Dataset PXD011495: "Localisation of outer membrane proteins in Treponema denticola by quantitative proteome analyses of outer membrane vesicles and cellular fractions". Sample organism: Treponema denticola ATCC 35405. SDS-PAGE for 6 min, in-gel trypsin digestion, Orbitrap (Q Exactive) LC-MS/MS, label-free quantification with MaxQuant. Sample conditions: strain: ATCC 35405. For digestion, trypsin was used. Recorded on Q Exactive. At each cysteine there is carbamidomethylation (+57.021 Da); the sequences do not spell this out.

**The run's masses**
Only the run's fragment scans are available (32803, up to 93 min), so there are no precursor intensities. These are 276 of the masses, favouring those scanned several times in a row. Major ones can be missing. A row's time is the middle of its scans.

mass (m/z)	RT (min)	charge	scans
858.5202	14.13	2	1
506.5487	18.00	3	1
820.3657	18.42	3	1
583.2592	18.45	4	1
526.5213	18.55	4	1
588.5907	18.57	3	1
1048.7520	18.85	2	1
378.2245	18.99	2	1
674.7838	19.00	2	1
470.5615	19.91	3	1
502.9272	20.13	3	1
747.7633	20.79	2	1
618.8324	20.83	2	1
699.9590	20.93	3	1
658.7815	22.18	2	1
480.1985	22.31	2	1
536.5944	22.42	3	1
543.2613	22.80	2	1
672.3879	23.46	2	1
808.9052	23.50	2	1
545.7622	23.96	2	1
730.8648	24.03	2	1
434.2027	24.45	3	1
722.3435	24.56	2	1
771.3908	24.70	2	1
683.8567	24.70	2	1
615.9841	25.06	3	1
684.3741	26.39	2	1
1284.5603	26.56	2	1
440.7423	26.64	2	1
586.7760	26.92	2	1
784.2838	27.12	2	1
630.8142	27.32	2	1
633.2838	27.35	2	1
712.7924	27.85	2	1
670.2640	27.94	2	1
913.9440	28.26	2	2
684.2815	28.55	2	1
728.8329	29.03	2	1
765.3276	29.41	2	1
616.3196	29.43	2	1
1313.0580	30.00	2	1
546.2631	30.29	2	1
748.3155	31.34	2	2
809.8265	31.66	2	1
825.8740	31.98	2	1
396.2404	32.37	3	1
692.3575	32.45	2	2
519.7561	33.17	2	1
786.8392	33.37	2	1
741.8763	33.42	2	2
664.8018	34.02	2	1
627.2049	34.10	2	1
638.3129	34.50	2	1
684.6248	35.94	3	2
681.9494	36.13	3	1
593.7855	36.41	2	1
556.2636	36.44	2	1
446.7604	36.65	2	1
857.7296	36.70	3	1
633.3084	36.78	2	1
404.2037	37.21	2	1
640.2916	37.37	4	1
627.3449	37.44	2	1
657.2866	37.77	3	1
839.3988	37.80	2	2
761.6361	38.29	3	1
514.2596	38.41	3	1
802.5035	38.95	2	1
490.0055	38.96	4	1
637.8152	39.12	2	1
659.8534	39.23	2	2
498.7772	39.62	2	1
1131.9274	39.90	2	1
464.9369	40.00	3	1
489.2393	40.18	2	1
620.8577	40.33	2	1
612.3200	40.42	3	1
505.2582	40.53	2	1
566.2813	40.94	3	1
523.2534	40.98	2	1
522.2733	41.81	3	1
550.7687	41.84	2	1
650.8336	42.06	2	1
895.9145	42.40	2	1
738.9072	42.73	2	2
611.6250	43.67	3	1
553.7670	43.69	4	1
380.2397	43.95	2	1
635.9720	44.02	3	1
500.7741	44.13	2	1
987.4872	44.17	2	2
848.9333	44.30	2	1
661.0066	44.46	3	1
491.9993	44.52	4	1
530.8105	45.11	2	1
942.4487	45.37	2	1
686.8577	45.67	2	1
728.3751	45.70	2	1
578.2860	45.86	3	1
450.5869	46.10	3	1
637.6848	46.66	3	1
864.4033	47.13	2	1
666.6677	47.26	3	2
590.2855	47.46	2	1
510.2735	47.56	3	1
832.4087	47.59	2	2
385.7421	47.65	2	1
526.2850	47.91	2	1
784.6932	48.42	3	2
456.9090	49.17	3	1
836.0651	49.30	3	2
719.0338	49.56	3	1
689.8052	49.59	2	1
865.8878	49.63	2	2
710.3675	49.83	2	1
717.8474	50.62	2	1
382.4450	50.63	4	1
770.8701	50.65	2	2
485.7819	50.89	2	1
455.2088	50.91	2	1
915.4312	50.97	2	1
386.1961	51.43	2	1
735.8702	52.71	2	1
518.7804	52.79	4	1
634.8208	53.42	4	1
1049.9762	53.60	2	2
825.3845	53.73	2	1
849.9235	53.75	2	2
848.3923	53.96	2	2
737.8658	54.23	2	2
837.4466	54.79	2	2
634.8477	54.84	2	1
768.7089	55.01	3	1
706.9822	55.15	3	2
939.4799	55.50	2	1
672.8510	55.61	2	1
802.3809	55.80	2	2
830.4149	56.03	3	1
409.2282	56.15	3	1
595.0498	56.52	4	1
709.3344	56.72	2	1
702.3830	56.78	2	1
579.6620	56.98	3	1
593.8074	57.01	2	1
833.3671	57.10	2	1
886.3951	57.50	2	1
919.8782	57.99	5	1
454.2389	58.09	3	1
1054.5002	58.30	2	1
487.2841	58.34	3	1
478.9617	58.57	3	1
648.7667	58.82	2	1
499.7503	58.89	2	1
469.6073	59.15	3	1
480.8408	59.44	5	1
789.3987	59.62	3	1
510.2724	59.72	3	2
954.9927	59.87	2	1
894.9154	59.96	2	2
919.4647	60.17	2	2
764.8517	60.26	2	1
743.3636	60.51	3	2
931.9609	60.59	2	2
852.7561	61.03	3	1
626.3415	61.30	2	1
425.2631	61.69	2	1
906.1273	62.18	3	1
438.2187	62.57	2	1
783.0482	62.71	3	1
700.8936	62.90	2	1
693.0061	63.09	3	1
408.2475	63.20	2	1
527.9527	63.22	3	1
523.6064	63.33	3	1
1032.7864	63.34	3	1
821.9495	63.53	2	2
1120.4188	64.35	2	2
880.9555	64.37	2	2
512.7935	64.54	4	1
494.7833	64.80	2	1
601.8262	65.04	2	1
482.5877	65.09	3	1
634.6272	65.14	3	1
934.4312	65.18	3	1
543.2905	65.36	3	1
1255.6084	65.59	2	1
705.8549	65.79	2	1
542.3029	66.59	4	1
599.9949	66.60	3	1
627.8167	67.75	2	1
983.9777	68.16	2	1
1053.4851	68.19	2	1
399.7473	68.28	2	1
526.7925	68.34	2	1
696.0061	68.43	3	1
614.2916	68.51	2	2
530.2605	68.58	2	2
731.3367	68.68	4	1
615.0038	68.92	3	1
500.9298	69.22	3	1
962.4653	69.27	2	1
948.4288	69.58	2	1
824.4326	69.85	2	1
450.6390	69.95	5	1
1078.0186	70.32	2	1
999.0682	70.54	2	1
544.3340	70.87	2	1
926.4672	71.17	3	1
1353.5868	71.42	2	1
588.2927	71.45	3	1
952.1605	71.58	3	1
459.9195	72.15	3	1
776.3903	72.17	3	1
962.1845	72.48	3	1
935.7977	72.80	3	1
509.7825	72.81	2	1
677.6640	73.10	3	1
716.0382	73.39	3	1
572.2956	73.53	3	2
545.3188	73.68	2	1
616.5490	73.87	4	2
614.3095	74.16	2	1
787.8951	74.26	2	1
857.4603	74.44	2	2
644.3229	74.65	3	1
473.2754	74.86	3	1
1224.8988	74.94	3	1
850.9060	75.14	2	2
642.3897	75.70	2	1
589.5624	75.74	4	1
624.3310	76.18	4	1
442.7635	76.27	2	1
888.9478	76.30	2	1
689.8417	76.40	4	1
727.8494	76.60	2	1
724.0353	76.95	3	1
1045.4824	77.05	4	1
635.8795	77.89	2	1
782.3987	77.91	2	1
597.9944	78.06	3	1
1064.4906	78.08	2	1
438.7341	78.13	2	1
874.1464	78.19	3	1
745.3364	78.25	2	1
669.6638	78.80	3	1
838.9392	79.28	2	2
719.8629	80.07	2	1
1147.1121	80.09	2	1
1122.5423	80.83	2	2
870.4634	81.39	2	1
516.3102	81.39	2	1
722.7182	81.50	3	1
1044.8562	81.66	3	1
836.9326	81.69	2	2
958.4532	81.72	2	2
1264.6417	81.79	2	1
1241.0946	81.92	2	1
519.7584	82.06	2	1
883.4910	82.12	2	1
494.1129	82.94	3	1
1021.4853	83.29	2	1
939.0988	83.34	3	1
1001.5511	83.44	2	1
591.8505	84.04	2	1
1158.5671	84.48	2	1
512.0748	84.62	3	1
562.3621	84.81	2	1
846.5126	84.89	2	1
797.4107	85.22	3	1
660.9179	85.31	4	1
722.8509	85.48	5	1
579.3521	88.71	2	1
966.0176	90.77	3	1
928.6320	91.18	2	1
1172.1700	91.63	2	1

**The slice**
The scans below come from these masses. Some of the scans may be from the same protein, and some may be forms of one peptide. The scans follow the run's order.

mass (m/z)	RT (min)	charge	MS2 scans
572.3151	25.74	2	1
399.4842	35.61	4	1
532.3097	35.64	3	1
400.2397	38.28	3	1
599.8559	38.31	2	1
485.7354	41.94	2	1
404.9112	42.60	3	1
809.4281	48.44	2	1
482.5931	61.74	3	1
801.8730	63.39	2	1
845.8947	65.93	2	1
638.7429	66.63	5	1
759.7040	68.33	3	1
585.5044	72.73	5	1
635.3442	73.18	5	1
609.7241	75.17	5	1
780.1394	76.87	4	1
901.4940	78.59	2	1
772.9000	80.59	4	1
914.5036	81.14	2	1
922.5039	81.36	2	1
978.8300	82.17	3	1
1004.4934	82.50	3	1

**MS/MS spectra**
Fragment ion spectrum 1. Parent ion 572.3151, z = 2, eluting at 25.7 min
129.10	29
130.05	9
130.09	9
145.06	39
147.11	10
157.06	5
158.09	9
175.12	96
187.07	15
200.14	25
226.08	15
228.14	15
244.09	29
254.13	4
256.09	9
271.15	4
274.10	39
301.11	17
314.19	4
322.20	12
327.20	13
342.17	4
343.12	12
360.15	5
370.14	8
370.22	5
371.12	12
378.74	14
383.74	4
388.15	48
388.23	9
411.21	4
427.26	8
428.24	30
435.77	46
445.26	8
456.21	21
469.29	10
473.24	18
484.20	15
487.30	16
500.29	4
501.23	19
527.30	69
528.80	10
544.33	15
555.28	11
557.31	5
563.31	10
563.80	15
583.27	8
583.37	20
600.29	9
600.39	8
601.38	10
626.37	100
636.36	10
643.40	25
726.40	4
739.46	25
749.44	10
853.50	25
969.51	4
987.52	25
Proposed sequence: SGENIVVNRR (99%)
Fragment matches:
b2 145.06
y1-17 158.09
y1 175.12
GE internal 187.07
NI-28 internal 200.14
EN-18 internal 226.08
NI internal 228.14
EN internal 244.09
b3-18 256.09
NR internal 271.15
b3 274.10
GEN internal 301.11
y2-17 314.19
y5^2 322.20
NIV internal 327.20
a4 360.15
b4-18 370.14
VNR internal 370.22
b4-17 371.12
y6^2 378.74
b4 388.15
y7-17^2 427.26
y3-17 428.24
y7^2 435.77
y3 445.26
VVNR internal 469.29
a5 473.24
b5-17 484.20
y8^2 500.29
b5 501.23
y4-17 527.30
y9^2 528.80
y4 544.33
precursor-18^2 563.31
precursor-17^2 563.80
b6-17 583.27
b6 600.29
y5-17 626.37
y5 643.40
y6-17 739.46
y7-17 853.50
b9 969.51

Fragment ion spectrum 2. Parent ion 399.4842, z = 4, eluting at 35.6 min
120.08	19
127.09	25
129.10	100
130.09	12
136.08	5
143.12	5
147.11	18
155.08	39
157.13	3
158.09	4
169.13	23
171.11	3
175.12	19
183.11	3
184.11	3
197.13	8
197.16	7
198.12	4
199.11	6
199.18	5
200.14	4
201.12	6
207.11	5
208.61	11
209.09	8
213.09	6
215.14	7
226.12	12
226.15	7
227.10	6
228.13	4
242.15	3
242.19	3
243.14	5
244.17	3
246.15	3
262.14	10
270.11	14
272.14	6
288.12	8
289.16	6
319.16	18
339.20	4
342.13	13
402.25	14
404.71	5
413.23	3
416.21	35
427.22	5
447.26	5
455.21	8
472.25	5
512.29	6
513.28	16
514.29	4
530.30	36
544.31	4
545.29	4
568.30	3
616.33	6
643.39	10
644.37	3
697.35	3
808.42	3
Proposed sequence: KINKPEDILKPGDK (99%)
Fragment matches:
y1-18 129.10
y1-17 130.09
y1 147.11
y4^2 208.61
b2 242.19
y2 262.14
y3 319.16
b3-17 339.20
b7-17^2 404.71
b7^2 413.23
y4 416.21
y5 544.31
b7-17 808.42

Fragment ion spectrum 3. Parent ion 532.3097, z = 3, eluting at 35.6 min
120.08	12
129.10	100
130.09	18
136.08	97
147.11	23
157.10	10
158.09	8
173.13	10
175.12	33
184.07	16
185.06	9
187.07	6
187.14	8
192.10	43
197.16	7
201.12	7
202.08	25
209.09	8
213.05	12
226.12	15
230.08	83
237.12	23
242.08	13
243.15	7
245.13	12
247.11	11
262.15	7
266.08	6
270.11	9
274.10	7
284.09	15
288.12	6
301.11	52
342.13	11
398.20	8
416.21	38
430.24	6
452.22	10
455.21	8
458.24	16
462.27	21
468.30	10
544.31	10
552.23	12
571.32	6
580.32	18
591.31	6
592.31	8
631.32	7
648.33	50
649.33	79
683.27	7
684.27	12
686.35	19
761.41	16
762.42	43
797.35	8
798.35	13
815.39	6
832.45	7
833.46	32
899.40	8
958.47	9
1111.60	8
Same neutral mass as scan 2, in a different charge state and at about the same time. Recurring here: scan 2's y1, y4 and y5.
Proposed sequence: KINKPEDILKPGDK (90%)
Fragment matches:
y1-18 129.10
y1-17 130.09
y1 147.11
y4-18 398.20
y4 416.21
y5 544.31
y10 1111.60

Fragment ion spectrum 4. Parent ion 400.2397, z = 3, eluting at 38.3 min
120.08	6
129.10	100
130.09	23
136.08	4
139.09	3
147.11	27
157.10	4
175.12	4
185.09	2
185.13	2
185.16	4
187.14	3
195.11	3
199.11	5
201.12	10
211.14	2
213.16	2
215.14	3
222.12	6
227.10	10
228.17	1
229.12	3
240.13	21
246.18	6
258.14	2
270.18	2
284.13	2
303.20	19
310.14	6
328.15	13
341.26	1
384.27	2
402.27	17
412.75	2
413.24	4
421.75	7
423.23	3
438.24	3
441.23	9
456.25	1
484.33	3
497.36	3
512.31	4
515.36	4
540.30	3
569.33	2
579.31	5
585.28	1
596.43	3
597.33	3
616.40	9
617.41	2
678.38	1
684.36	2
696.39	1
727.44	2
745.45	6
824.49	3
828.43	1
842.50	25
Proposed sequence: VEKPETLVGVK (99%)
Fragment matches:
y1-18 129.10
y1-17 130.09
y1 147.11
a2 201.12
y2-18 228.17
b2 229.12
y2 246.18
LVG internal 270.18
y3 303.20
PET-18 internal 310.14
PET internal 328.15
y4 402.27
y8-18^2 412.75
y8-17^2 413.24
y8^2 421.75
PETL internal 441.23
KPET internal 456.25
y5 515.36
PETLV internal 540.30
PETLVG internal 597.33
y6 616.40
b6 684.36
y7-18 727.44
y7 745.45
y8-18 824.49
y8 842.50

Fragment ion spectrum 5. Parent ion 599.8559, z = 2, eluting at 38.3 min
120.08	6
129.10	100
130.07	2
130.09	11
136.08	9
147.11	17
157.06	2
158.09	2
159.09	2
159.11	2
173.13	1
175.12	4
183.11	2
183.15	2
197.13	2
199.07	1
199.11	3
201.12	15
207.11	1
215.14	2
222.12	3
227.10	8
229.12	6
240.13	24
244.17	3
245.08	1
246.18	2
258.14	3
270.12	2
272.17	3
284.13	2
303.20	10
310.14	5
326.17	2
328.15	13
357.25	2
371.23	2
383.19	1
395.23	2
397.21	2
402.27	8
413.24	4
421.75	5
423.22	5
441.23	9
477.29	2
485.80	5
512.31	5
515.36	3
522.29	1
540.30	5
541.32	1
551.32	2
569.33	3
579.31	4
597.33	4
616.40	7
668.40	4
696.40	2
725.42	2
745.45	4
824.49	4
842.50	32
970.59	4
Same neutral mass as scan 4, in a different charge state and at about the same time. Recurring here: that scan's y2, y3, y4, y5, y6, y7, y8 and y8^2.
Proposed sequence: VEKPETLVGVK (99%)
Fragment matches:
y1-18 129.10
y1-17 130.09
y1 147.11
a2 201.12
b2 229.12
y2 246.18
y3 303.20
PET-18 internal 310.14
PET internal 328.15
TLVG internal 371.23
y4 402.27
y8-17^2 413.24
y8^2 421.75
PETL internal 441.23
y9-17^2 477.29
y9^2 485.80
y5 515.36
PETLV internal 540.30
y10-18^2 541.32
PETLVG internal 597.33
y6 616.40
y7 745.45
y8-18 824.49
y8 842.50
y9 970.59

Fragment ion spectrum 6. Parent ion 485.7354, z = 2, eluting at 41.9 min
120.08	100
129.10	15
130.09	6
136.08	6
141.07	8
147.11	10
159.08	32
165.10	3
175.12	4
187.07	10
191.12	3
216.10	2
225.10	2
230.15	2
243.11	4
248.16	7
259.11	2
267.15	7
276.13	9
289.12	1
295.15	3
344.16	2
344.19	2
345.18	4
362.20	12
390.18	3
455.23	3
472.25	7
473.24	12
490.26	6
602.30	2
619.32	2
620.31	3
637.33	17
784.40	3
Proposed sequence: DAFFQNTK (99%)
Fragment matches:
immonium F 120.08
y1-18 129.10
y1-17 130.09
y1 147.11
a2 159.08
b2 187.07
NT internal 216.10
y2-18 230.15
QN internal 243.11
y2 248.16
FF-28 internal 267.15
FQ internal 276.13
FF internal 295.15
QNT internal 344.16
y3-18 344.19
y3-17 345.18
y3 362.20
FQN internal 390.18
y4-18 472.25
y4-17 473.24
y4 490.26
y5-18 619.32
y5-17 620.31
y5 637.33
y6 784.40

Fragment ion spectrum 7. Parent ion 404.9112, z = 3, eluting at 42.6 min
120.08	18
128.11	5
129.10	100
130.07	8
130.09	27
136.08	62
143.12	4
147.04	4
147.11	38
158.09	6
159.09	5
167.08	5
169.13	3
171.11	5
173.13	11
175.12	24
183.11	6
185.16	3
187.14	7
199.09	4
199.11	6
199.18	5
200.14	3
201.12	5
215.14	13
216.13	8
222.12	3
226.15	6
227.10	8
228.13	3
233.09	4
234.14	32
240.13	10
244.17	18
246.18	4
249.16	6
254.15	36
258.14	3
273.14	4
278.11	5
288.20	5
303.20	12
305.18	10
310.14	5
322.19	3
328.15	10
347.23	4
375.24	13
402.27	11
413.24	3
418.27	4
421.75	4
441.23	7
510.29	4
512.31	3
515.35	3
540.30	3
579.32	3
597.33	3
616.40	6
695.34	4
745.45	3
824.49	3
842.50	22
Relative to scan 4, the neutral mass is about 14.01 Da heavier. Recurring here: that scan's y2, y3, y4, y5, y6, y7, y8 and y8^2.
Proposed sequence: VE(me)KPETLVGVK (85%)
Fragment matches:
y1-18 129.10
y1-17 130.09
y1 147.11
a2 215.14
y2 246.18
y3 303.20
PET-18 internal 310.14
PET internal 328.15
y4 402.27
y8-17^2 413.24
y8^2 421.75
PETL internal 441.23
y5 515.35
PETLV internal 540.30
b5-18 579.32
b5 597.33
y6 616.40
y7 745.45
y8-18 824.49
y8 842.50

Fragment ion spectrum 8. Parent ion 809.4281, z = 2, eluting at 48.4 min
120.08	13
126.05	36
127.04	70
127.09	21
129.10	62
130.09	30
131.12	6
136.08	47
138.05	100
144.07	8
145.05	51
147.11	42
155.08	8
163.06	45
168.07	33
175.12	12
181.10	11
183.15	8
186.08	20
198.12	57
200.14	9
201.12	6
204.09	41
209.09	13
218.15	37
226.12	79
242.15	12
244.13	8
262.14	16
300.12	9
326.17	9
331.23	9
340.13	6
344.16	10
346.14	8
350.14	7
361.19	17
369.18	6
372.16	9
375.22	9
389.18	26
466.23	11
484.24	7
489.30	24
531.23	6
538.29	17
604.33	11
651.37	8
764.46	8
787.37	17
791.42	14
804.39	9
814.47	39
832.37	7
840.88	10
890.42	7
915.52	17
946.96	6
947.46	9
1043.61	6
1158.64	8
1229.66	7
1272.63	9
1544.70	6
Proposed sequence: (+26)-QAYADKTPIDGTIAK (85%)
Fragment matches:
a1 127.09
y1-18 129.10
y1-17 130.09
immonium Y 136.08
y1 147.11
b1 155.08
a2 198.12
y2-18 200.14
y2-17 201.12
b2-17 209.09
y2 218.15
b2 226.12
DK internal 244.13
PID internal 326.17
y3 331.23
YAD internal 350.14
a3 361.19
b3-17 372.16
b3 389.18
PIDGT internal 484.24
y5 489.30
y6 604.33
b7-17 787.37
b7 804.39
y8 814.47
y9 915.52
y10 1043.61
y11 1158.64

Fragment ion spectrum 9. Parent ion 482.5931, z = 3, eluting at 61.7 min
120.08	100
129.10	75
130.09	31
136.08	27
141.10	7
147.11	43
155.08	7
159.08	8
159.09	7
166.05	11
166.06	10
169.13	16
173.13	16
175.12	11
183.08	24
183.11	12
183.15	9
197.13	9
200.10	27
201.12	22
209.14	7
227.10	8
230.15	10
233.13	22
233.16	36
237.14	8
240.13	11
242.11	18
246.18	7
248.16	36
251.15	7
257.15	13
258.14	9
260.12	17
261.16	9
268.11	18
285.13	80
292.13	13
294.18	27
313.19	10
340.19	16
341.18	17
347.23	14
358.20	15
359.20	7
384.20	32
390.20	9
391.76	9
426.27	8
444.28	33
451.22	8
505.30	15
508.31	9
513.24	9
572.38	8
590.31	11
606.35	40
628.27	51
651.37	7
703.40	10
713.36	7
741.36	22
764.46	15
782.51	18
Proposed sequence: FHVEDIVTGTVTK (99%)
Fragment matches:
immonium F 120.08
y1-18 129.10
y1-17 130.09
y1 147.11
y2-18 230.15
VTG-18 internal 240.13
TGT-18 internal 242.11
y2 248.16
VTG internal 258.14
TGT internal 260.12
b2 285.13
y3 347.23
b3 384.20
y5 505.30
b4 513.24
y6 606.35
b5 628.27
a6 713.36
b6 741.36

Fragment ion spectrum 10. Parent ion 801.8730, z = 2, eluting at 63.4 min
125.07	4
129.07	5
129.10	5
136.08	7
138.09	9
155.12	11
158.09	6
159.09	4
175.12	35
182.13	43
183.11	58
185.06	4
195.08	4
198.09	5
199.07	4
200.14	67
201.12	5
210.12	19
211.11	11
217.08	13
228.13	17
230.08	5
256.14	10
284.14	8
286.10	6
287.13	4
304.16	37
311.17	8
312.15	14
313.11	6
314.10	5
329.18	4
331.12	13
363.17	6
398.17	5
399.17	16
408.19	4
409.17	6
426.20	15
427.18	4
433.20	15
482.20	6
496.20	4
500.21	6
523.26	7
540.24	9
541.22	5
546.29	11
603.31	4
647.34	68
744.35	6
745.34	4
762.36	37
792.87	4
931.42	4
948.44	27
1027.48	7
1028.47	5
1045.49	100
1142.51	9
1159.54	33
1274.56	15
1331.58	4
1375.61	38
Proposed sequence: QVTDNPWDTIEER (99%)
Fragment matches:
y1-17 158.09
immonium W 159.09
y1 175.12
VT-18 internal 183.11
TD-18 internal 199.07
a2 200.14
VT internal 201.12
b2-18 210.12
b2-17 211.11
TD internal 217.08
b2 228.13
DN internal 230.08
PW-28 internal 256.14
PW internal 284.14
y2-17 287.13
y2 304.16
b3-18 311.17
b3-17 312.15
TDN-18 internal 313.11
b3 329.18
TDN internal 331.12
PWD internal 399.17
b4-18 426.20
b4-17 427.18
y3 433.20
PWDT internal 500.21
b5-18 540.24
b5-17 541.22
y4 546.29
y5 647.34
y6-18 744.35
y6-17 745.34
y6 762.36
precursor-18^2 792.87
y7-17 931.42
y7 948.44
y8-18 1027.48
y8-17 1028.47
y8 1045.49
y9-17 1142.51
y9 1159.54
y10 1274.56
y11 1375.61

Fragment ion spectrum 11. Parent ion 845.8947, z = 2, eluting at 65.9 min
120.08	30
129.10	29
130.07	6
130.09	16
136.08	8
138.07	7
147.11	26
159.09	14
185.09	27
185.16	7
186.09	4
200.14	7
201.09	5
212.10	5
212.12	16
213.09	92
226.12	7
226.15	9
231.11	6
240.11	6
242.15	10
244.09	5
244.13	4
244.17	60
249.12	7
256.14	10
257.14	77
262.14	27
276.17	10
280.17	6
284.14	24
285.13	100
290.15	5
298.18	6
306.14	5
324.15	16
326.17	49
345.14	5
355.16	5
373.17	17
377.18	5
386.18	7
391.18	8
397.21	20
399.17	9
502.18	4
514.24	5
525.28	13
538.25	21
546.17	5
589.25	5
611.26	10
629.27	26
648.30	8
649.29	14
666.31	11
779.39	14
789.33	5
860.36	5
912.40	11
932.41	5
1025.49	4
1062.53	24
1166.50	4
Proposed sequence: HFTQDPWLQFEDK (99%)
Fragment matches:
immonium F 120.08
y1-18 129.10
y1-17 130.09
y1 147.11
immonium W 159.09
DP-28 internal 185.09
DP internal 213.09
FT-18 internal 231.11
LQ internal 242.15
QD internal 244.09
y2-18 244.13
FT internal 249.12
PW-28 internal 256.14
a2 257.14
y2 262.14
PW internal 284.14
b2 285.13
TQD internal 345.14
y3-18 373.17
FTQ internal 377.18
b3 386.18
y3 391.18
DPW internal 399.17
b4 514.24
PWLQ internal 525.28
y4 538.25
b5-18 611.26
b5 629.27
y5-18 648.30
y5-17 649.29
y5 666.31
y6 779.39
b7 912.40
b8 1025.49
y8 1062.53

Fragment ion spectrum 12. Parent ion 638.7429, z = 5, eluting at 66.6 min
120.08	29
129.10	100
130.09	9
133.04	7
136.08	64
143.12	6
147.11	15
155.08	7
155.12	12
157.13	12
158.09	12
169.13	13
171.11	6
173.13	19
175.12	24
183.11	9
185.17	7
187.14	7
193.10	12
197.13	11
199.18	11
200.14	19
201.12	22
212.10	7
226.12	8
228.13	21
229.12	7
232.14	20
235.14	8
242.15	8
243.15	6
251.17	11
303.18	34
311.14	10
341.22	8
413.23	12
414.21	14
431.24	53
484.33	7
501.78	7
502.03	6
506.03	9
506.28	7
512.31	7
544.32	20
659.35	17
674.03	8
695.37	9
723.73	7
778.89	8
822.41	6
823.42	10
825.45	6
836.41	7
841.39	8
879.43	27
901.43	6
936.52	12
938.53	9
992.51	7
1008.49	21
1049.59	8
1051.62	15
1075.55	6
Proposed sequence: KINKPEDILKPGDKVTCM(ox)ILGYDIQAGR isolated at M+1 (85%); alternatively KINKPEDILKP(ox)GDKVTCMILGYDIQAGR isolated at M+1 (10%)
Fragment matches under the best match:
immonium C(cam) 133.04
immonium Y 136.08
y1-17 158.09
y1 175.12
y2 232.14
y3 303.18
b7^2 413.23
y4-17 414.21
y4 431.24
b4 484.33
y5 544.32
y6 659.35
b18^3 695.37
y7 822.41
b7 825.45
y8 879.43
b8 938.53
y9 992.51
b9 1051.62

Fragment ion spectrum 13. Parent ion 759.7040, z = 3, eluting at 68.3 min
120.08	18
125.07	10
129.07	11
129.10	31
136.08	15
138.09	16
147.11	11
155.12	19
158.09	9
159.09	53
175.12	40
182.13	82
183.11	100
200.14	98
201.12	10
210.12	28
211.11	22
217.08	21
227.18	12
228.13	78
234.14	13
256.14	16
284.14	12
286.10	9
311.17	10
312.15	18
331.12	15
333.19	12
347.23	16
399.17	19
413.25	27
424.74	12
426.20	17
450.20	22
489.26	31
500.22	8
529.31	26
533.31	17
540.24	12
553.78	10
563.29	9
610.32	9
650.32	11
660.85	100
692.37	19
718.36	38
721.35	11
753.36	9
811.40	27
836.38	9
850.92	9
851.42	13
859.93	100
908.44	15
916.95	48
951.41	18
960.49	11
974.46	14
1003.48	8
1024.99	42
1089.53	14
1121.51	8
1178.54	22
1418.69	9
Proposed sequence: QVTDNPWDTIEERYPVGTR isolated at M+1 (99%)
Fragment matches:
immonium Y 136.08
y1-17 158.09
immonium W 159.09
y1 175.12
VT-18 internal 183.11
a2 200.14
VT internal 201.12
b2-18 210.12
b2-17 211.11
TD internal 217.08
b2 228.13
PW-28 internal 256.14
PW internal 284.14
b3-18 311.17
b3-17 312.15
TDN internal 331.12
y3 333.19
PWD internal 399.17
y7^2 424.74
b4-18 426.20
y8^2 489.26
PWDT internal 500.22
y5 529.31
b5-18 540.24
y9^2 553.78
y10^2 610.32
y11^2 660.85
y6 692.37
y12^2 718.36
precursor-18^3 753.36
y13^2 811.40
y14-18^2 850.92
y14-17^2 851.42
y14^2 859.93
y15-17^2 908.44
y15^2 916.95
y8-17 960.49
y16^2 974.46
y17^2 1024.99
y9-17 1089.53
y12-17 1418.69

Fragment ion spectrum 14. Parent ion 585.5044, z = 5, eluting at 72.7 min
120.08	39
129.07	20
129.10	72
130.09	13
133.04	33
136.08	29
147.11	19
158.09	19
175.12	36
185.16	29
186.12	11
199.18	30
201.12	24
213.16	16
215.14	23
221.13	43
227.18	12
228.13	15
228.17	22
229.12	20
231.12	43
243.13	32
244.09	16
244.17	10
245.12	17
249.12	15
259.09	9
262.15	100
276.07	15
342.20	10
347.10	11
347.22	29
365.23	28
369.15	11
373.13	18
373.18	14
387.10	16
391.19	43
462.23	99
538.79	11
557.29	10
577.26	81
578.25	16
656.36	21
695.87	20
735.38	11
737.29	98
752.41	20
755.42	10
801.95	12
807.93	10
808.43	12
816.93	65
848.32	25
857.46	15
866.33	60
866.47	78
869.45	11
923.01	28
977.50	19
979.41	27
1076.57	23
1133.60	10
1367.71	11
Proposed sequence: VKHPGSELEVGKEIEVIVIECDAESR isolated at M+1 (98%)
Fragment matches:
immonium C(cam) 133.04
y1-17 158.09
y1 175.12
VI-28 internal 185.16
GK internal 186.12
EV-28 internal 201.12
VI internal 213.16
EL-28 internal 215.14
b2 228.17
EV internal 229.12
EL internal 243.13
y2-17 245.12
y2 262.15
CD internal 276.07
LEV internal 342.20
CDA internal 347.10
b3-18 347.22
b3 365.23
y6^2 369.15
y3-18 373.18
y3 391.19
y4 462.23
b10^2 538.79
y5 577.26
b13^2 695.87
b7 735.38
y6 737.29
b14^2 752.41
b15-18^2 807.93
b15^2 816.93
y7-18 848.32
b16-18^2 857.46
y7 866.33
b16^2 866.47
b17^2 923.01
b9 977.50
y8 979.41
b10 1076.57
b11 1133.60

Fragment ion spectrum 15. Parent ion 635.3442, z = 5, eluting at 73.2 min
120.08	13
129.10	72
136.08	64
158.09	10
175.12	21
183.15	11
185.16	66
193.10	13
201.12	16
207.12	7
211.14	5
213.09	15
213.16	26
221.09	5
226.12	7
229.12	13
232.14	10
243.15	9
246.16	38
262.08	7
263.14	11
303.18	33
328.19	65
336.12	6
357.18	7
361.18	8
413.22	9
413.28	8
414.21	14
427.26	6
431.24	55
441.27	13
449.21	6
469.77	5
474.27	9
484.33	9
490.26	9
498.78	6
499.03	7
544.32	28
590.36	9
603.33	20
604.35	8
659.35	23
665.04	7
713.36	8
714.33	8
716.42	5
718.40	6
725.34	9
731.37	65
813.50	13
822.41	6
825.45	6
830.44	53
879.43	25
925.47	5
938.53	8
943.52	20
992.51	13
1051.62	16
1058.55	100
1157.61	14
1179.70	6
Proposed sequence: KINKPEDILKPGDKVTCMILGYDIQAGR (98%)
Fragment matches:
immonium Y 136.08
y1-17 158.09
y1 175.12
y2 232.14
y3 303.18
GYD internal 336.12
DIQ internal 357.18
b7^2 413.22
y4-17 414.21
y4 431.24
LGYD internal 449.21
b8^2 469.77
b4 484.33
y5 544.32
b10^2 590.36
y6 659.35
y7 822.41
b7 825.45
y8 879.43
b8 938.53
y9 992.51
b9 1051.62
b10 1179.70

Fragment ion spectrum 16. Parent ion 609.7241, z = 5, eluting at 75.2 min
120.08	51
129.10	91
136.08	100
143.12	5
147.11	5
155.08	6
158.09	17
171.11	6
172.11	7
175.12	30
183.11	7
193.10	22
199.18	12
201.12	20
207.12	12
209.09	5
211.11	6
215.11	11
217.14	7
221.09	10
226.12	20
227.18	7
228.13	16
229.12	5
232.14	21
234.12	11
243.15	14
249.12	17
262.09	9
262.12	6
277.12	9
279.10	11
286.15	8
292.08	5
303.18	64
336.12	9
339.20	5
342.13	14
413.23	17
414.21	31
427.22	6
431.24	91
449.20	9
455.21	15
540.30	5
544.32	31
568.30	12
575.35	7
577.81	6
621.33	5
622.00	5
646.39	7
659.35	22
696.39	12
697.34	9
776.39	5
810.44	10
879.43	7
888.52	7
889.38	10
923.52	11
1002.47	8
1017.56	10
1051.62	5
Against scan 15, this peptide measures about 128.10 Da lighter. Recurring here: scan 15's y1, y2, y3, y4, y5, y6 and y8. Moved by the same mass: that scan's b8 to 810.44 (b7 here), b9 to 923.52 (b8 here), b10 to 1051.62 (b9 here).
Proposed sequence: INKPEDILKPGDKVTCMILGYDIQAGR (90%)
Fragment matches:
immonium Y 136.08
LG-28 internal 143.12
PG internal 155.08
y1-17 158.09
LG internal 171.11
y1 175.12
VT-18 internal 183.11
GY-28 internal 193.10
IL-28 internal 199.18
VT internal 201.12
b2-17 211.11
y2-17 215.11
GY internal 221.09
IL internal 227.18
b2 228.13
DI internal 229.12
y2 232.14
NK internal 243.15
TC internal 262.09
YD internal 279.10
y3-17 286.15
CM internal 292.08
y3 303.18
GYD internal 336.12
b3-17 339.20
PED internal 342.13
y4-18 413.23
y4-17 414.21
y4 431.24
LGYD internal 449.20
PEDI internal 455.21
y5 544.32
PEDIL internal 568.30
y6 659.35
PEDILK internal 696.39
b7 810.44
y8 879.43
b8 923.52
b9 1051.62

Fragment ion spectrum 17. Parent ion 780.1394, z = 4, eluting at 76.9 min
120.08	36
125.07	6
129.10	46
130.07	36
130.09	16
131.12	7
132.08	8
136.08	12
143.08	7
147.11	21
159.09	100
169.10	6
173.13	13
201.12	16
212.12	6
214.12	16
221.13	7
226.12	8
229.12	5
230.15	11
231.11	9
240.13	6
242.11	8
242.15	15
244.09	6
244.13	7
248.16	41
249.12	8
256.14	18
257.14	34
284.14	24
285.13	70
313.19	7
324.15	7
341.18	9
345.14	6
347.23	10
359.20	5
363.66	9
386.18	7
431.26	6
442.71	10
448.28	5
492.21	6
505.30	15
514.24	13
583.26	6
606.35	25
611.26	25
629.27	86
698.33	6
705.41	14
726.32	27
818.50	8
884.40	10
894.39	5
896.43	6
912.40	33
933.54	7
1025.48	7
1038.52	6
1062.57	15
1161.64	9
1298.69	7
Relative to scan 11, this peptide measures about 1426.75 Da heavier. Recurring here: scan 11's b2, b3, b4, b5, b7, b8 and y1.
Proposed sequence: HFTQDPWLQFEDKFHVEDIVTGTVTK (99%)
Fragment matches:
immonium F 120.08
y1-18 129.10
y1-17 130.09
y1 147.11
immonium W 159.09
VT-28 internal 173.13
VT internal 201.12
FT-28 internal 221.13
VE internal 229.12
y2-18 230.15
FT-18 internal 231.11
LQ internal 242.15
QD internal 244.09
DK internal 244.13
y2 248.16
FT internal 249.12
PW-28 internal 256.14
a2 257.14
PW internal 284.14
b2 285.13
TQD internal 345.14
y3 347.23
b6^2 363.66
b3 386.18
y4 448.28
FTQD internal 492.21
y5 505.30
b4 514.24
y6 606.35
b5-18 611.26
b5 629.27
a6 698.33
y7 705.41
b6 726.32
y8 818.50
a7 884.40
b7-18 894.39
b7 912.40
b8 1025.48
y18-17^2 1038.52
y10 1062.57
y11 1161.64
y12 1298.69

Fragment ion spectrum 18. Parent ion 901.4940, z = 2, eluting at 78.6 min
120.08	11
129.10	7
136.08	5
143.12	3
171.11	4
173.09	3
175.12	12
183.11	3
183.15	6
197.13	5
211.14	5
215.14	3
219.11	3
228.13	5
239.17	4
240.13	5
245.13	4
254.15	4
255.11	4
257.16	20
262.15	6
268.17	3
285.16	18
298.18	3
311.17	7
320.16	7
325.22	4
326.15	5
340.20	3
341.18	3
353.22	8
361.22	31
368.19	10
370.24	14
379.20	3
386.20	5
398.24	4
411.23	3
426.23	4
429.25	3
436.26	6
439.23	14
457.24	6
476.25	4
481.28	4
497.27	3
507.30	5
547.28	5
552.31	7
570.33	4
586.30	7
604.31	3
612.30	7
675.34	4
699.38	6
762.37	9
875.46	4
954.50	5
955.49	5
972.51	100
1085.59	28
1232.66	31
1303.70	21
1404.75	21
Proposed sequence: LGGGLTAFLPLSQADVSR (99%)
Fragment matches:
immonium F 120.08
a2 143.12
b2 171.11
TA internal 173.09
y1 175.12
LP-28 internal 183.15
LT-18 internal 197.13
LP internal 211.14
LT internal 215.14
AF internal 219.11
b3 228.13
y2-17 245.13
a4 257.16
y2 262.15
b4 285.16
PLS internal 298.18
TAF internal 320.16
y3 361.22
a5 370.24
b5 398.24
PLSQ internal 426.23
AFLP internal 429.25
y4 476.25
b6-18 481.28
PLSQA internal 497.27
y5 547.28
b7-18 552.31
b7 570.33
PLSQAD internal 612.30
y6 675.34
b8-18 699.38
y7 762.37
y8 875.46
y9-18 954.50
y9-17 955.49
y9 972.51
y10 1085.59
y11 1232.66
y12 1303.70
y13 1404.75

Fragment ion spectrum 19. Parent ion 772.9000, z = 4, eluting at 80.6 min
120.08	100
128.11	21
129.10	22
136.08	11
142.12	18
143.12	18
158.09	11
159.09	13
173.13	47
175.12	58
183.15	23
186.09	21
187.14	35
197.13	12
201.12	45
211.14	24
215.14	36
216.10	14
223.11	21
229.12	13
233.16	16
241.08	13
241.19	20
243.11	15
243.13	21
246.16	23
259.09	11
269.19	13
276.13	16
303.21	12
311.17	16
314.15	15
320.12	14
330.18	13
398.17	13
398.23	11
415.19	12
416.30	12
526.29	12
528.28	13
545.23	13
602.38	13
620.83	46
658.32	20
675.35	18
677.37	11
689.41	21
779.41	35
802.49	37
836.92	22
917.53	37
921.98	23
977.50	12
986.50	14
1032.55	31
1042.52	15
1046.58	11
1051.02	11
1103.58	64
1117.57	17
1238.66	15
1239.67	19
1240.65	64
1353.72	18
Proposed sequence: ITNAGAFISLEEGIDGFLHADDISWIKR (99%)
Fragment matches:
immonium F 120.08
y1-17 158.09
immonium W 159.09
IS-28 internal 173.13
y1 175.12
NA internal 186.09
a2 187.14
b2-18 197.13
IS internal 201.12
b2 215.14
TN internal 216.10
ID internal 229.12
EE-18 internal 241.08
NAG internal 243.11
LE internal 243.13
EE internal 259.09
GAF internal 276.13
y2 303.21
b3-18 311.17
NAGA internal 314.15
DGF internal 320.12
y3 416.30
b6 528.28
y4 602.38
y10^2 620.83
b7-17 658.32
b7 675.35
y11^2 677.37
y5 689.41
y13^2 779.41
y6 802.49
y14^2 836.92
y7 917.53
y16^2 921.98
y17-18^2 977.50
y17^2 986.50
y8 1032.55
y18^2 1051.02
y9 1103.58
y10 1240.65
y11 1353.72

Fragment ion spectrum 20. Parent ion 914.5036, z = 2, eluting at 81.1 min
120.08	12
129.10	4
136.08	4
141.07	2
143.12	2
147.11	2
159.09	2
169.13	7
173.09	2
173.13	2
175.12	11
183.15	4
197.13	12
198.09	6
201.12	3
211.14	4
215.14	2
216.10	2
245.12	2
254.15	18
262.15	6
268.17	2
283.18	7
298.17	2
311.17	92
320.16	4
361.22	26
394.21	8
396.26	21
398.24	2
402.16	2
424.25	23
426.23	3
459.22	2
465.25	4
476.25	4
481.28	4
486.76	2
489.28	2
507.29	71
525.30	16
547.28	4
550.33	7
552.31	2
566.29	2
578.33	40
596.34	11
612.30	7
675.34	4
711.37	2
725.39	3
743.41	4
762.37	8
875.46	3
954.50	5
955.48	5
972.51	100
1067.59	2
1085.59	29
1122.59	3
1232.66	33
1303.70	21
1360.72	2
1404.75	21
Against scan 18, the neutral mass is about 26.02 Da heavier. Shared peaks include that scan's y6, y7, y8, y9, y10, y11, y12 and y13. Shifted by that mass: scan 18's b2 to 197.13, b3 to 254.15, b4 to 311.17, b5 to 424.25, b7 to 596.34.
Proposed sequence: (+26)-LGGGLTAFLPLSQADVSR (90%)
Fragment matches:
immonium F 120.08
a2 169.13
TA internal 173.09
LS-28 internal 173.13
y1 175.12
LP-28 internal 183.15
b2 197.13
SQ-18 internal 198.09
LS internal 201.12
LP internal 211.14
LT internal 215.14
SQ internal 216.10
y2-17 245.12
b3 254.15
y2 262.15
a4 283.18
PLS internal 298.17
b4 311.17
TAF internal 320.16
y3 361.22
a5 396.26
SQAD internal 402.16
b5 424.25
PLSQ internal 426.23
y4-17 459.22
y4 476.25
y9^2 486.76
b6-18 507.29
b6 525.30
y5 547.28
b7-18 578.33
b7 596.34
PLSQAD internal 612.30
y6 675.34
b8-18 725.39
b8 743.41
y7 762.37
y8 875.46
y9-18 954.50
y9-17 955.48
y9 972.51
y10-18 1067.59
y10 1085.59
y11 1232.66
y12 1303.70
y13 1404.75

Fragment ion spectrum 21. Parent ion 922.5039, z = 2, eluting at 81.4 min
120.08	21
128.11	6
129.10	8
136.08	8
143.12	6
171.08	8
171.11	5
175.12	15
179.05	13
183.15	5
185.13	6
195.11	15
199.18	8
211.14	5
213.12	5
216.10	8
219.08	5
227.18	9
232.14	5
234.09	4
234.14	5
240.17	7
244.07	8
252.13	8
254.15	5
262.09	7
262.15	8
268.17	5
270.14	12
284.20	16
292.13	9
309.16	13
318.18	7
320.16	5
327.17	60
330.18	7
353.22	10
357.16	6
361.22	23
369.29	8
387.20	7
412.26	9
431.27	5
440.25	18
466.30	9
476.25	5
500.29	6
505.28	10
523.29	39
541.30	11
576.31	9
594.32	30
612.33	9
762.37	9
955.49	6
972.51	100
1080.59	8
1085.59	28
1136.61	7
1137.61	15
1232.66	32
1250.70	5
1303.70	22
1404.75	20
Relative to scan 18, the neutral mass is about 42.02 Da heavier. The peaks in common include that scan's y3, y4, y7, y9, y10, y11, y12 and y13. Shifted by that mass: scan 18's b4 to 327.17, b5 to 440.25, b7 to 612.33.
Proposed sequence: (ac)-LGGGLTAFLPLSQADVSR (85%)
Fragment matches:
immonium F 120.08
a1 128.11
GL-28 internal 143.12
GL internal 171.11
y1 175.12
LP-28 internal 183.15
a2 185.13
b2-18 195.11
LP internal 211.14
b2 213.12
SQ internal 216.10
b3-18 252.13
y2 262.15
b3 270.14
b4-18 309.16
TAF internal 320.16
b4 327.17
y3 361.22
a5 412.26
b5 440.25
y4 476.25
b6-18 523.29
b6 541.30
b7-18 594.32
b7 612.33
y7 762.37
y9-17 955.49
y9 972.51
y10 1085.59
y11 1232.66
y12 1303.70
y13 1404.75

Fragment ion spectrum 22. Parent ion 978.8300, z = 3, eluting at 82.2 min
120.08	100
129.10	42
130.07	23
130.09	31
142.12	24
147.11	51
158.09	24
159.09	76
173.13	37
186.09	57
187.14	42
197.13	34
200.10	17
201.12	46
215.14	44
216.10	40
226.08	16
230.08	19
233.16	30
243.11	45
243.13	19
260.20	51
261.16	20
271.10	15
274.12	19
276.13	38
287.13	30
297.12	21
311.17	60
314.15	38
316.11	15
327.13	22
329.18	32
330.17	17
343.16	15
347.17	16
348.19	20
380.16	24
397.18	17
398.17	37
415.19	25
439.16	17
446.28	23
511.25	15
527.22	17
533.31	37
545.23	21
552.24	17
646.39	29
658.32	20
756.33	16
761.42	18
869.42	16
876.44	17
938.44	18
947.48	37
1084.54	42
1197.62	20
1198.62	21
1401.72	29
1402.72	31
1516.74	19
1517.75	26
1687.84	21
Proposed sequence: ITNAGAFISLEEGIDGFLHADDISWIK isolated at M+2 (99%)
Fragment matches:
immonium F 120.08
y1-18 129.10
y1-17 130.09
y1 147.11
NA-28 internal 158.09
immonium W 159.09
IS-28 internal 173.13
NA internal 186.09
a2 187.14
b2-18 197.13
AGA internal 200.10
IS internal 201.12
b2 215.14
TN internal 216.10
FI-28 internal 233.16
NAG internal 243.11
LE internal 243.13
y2 260.20
FI internal 261.16
SW internal 274.12
GAF internal 276.13
TNA internal 287.13
b3-18 311.17
NAGA internal 314.15
EEG internal 316.11
b3 329.18
GIDG internal 343.16
AGAF internal 347.17
FIS internal 348.19
HADD internal 439.16
y3 446.28
b6-17 511.25
y4 533.31
y5 646.39
b7-17 658.32
y6 761.42
y7 876.44
y8 947.48
y9 1084.54
y10 1197.62
y10 13C 1198.62
y12 1401.72
y12 13C 1402.72
y13 1516.74
y13 13C 1517.75

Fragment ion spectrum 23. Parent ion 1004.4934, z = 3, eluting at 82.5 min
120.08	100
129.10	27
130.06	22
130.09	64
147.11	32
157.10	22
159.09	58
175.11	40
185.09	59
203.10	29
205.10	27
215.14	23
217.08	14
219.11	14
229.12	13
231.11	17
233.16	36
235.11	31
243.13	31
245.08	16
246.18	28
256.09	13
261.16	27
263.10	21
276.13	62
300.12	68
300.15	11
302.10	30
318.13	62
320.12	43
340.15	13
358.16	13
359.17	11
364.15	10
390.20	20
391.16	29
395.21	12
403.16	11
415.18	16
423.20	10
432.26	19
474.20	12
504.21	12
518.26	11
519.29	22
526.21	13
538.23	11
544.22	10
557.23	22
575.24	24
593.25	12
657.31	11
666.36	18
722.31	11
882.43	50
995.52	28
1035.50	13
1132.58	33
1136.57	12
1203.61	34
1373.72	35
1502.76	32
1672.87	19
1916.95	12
Proposed sequence: TTDFGAFIELDEGIEGLAHISEFSWVK (99%)
Fragment matches:
immonium F 120.08
y1-18 129.10
y1-17 130.09
y1 147.11
immonium W 159.09
a2 175.11
b2-18 185.09
b2 203.10
FG internal 205.10
IE-28 internal 215.14
TD internal 217.08
AF internal 219.11
LD internal 229.12
FI-28 internal 233.16
FS internal 235.11
IE internal 243.13
DE internal 245.08
y2 246.18
FI internal 261.16
DF internal 263.10
FGA internal 276.13
b3-18 300.12
EGI internal 300.15
DEG internal 302.10
b3 318.13
DFG internal 320.12
ELD-18 internal 340.15
ELD internal 358.16
TDF internal 364.15
FIE internal 390.20
DFGA internal 391.16
LDEG internal 415.18
FGAF internal 423.20
y3 432.26
b5-18 504.21
y4 519.29
b6-18 575.24
b6 593.25
y5 666.36
b7-18 722.31
y7 882.43
y8 995.52
y9 1132.58
y20^2 1136.57
y10 1203.61
y12 1373.72
y13 1502.76
y15 1672.87
y17 1916.95

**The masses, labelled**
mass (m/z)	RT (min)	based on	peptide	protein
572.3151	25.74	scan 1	SGENIVVNRR	cmk
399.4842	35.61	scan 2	KINKPEDILKPGDK	cmk
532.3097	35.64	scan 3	KINKPEDILKPGDK	cmk
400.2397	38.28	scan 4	VEKPETLVGVK	cmk
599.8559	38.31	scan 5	VEKPETLVGVK	cmk
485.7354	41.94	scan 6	DAFFQNTK	cmk
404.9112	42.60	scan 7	VE(me)KPETLVGVK	cmk
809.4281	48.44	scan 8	(+26)-QAYADKTPIDGTIAK	cmk
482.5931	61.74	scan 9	FHVEDIVTGTVTK	cmk
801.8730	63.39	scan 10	QVTDNPWDTIEER	cmk
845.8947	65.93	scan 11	HFTQDPWLQFEDK	cmk
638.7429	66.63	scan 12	KINKPEDILKPGDKVTCM(ox)ILGYDIQAGR isolated at M+1 (site uncertain)	cmk
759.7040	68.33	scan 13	QVTDNPWDTIEERYPVGTR isolated at M+1	cmk
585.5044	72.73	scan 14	VKHPGSELEVGKEIEVIVIECDAESR isolated at M+1	cmk
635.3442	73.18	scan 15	KINKPEDILKPGDKVTCMILGYDIQAGR	cmk
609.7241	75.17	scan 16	INKPEDILKPGDKVTCMILGYDIQAGR	cmk
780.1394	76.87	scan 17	HFTQDPWLQFEDKFHVEDIVTGTVTK	cmk
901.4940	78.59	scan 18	LGGGLTAFLPLSQADVSR	cmk
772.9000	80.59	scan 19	ITNAGAFISLEEGIDGFLHADDISWIKR	cmk
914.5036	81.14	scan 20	(+26)-LGGGLTAFLPLSQADVSR	cmk
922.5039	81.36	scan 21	(ac)-LGGGLTAFLPLSQADVSR	cmk
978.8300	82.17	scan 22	ITNAGAFISLEEGIDGFLHADDISWIK isolated at M+2	cmk
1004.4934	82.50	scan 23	TTDFGAFIELDEGIEGLAHISEFSWVK	cmk

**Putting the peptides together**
- Scans 1, 2, 3, 4, 5, 6, 7, 8, 9, 10, 11, 12, 13, 14, 15, 16, 17, 18, 19, 20, 21, 22 and 23: 17 peptides of Cytidylate kinase (cmk, Q73KY7). These scans cover residues 347-361, 371-399, 413-422, 434-441, 512-592, 599-617 and 625-678 of its 811 residues.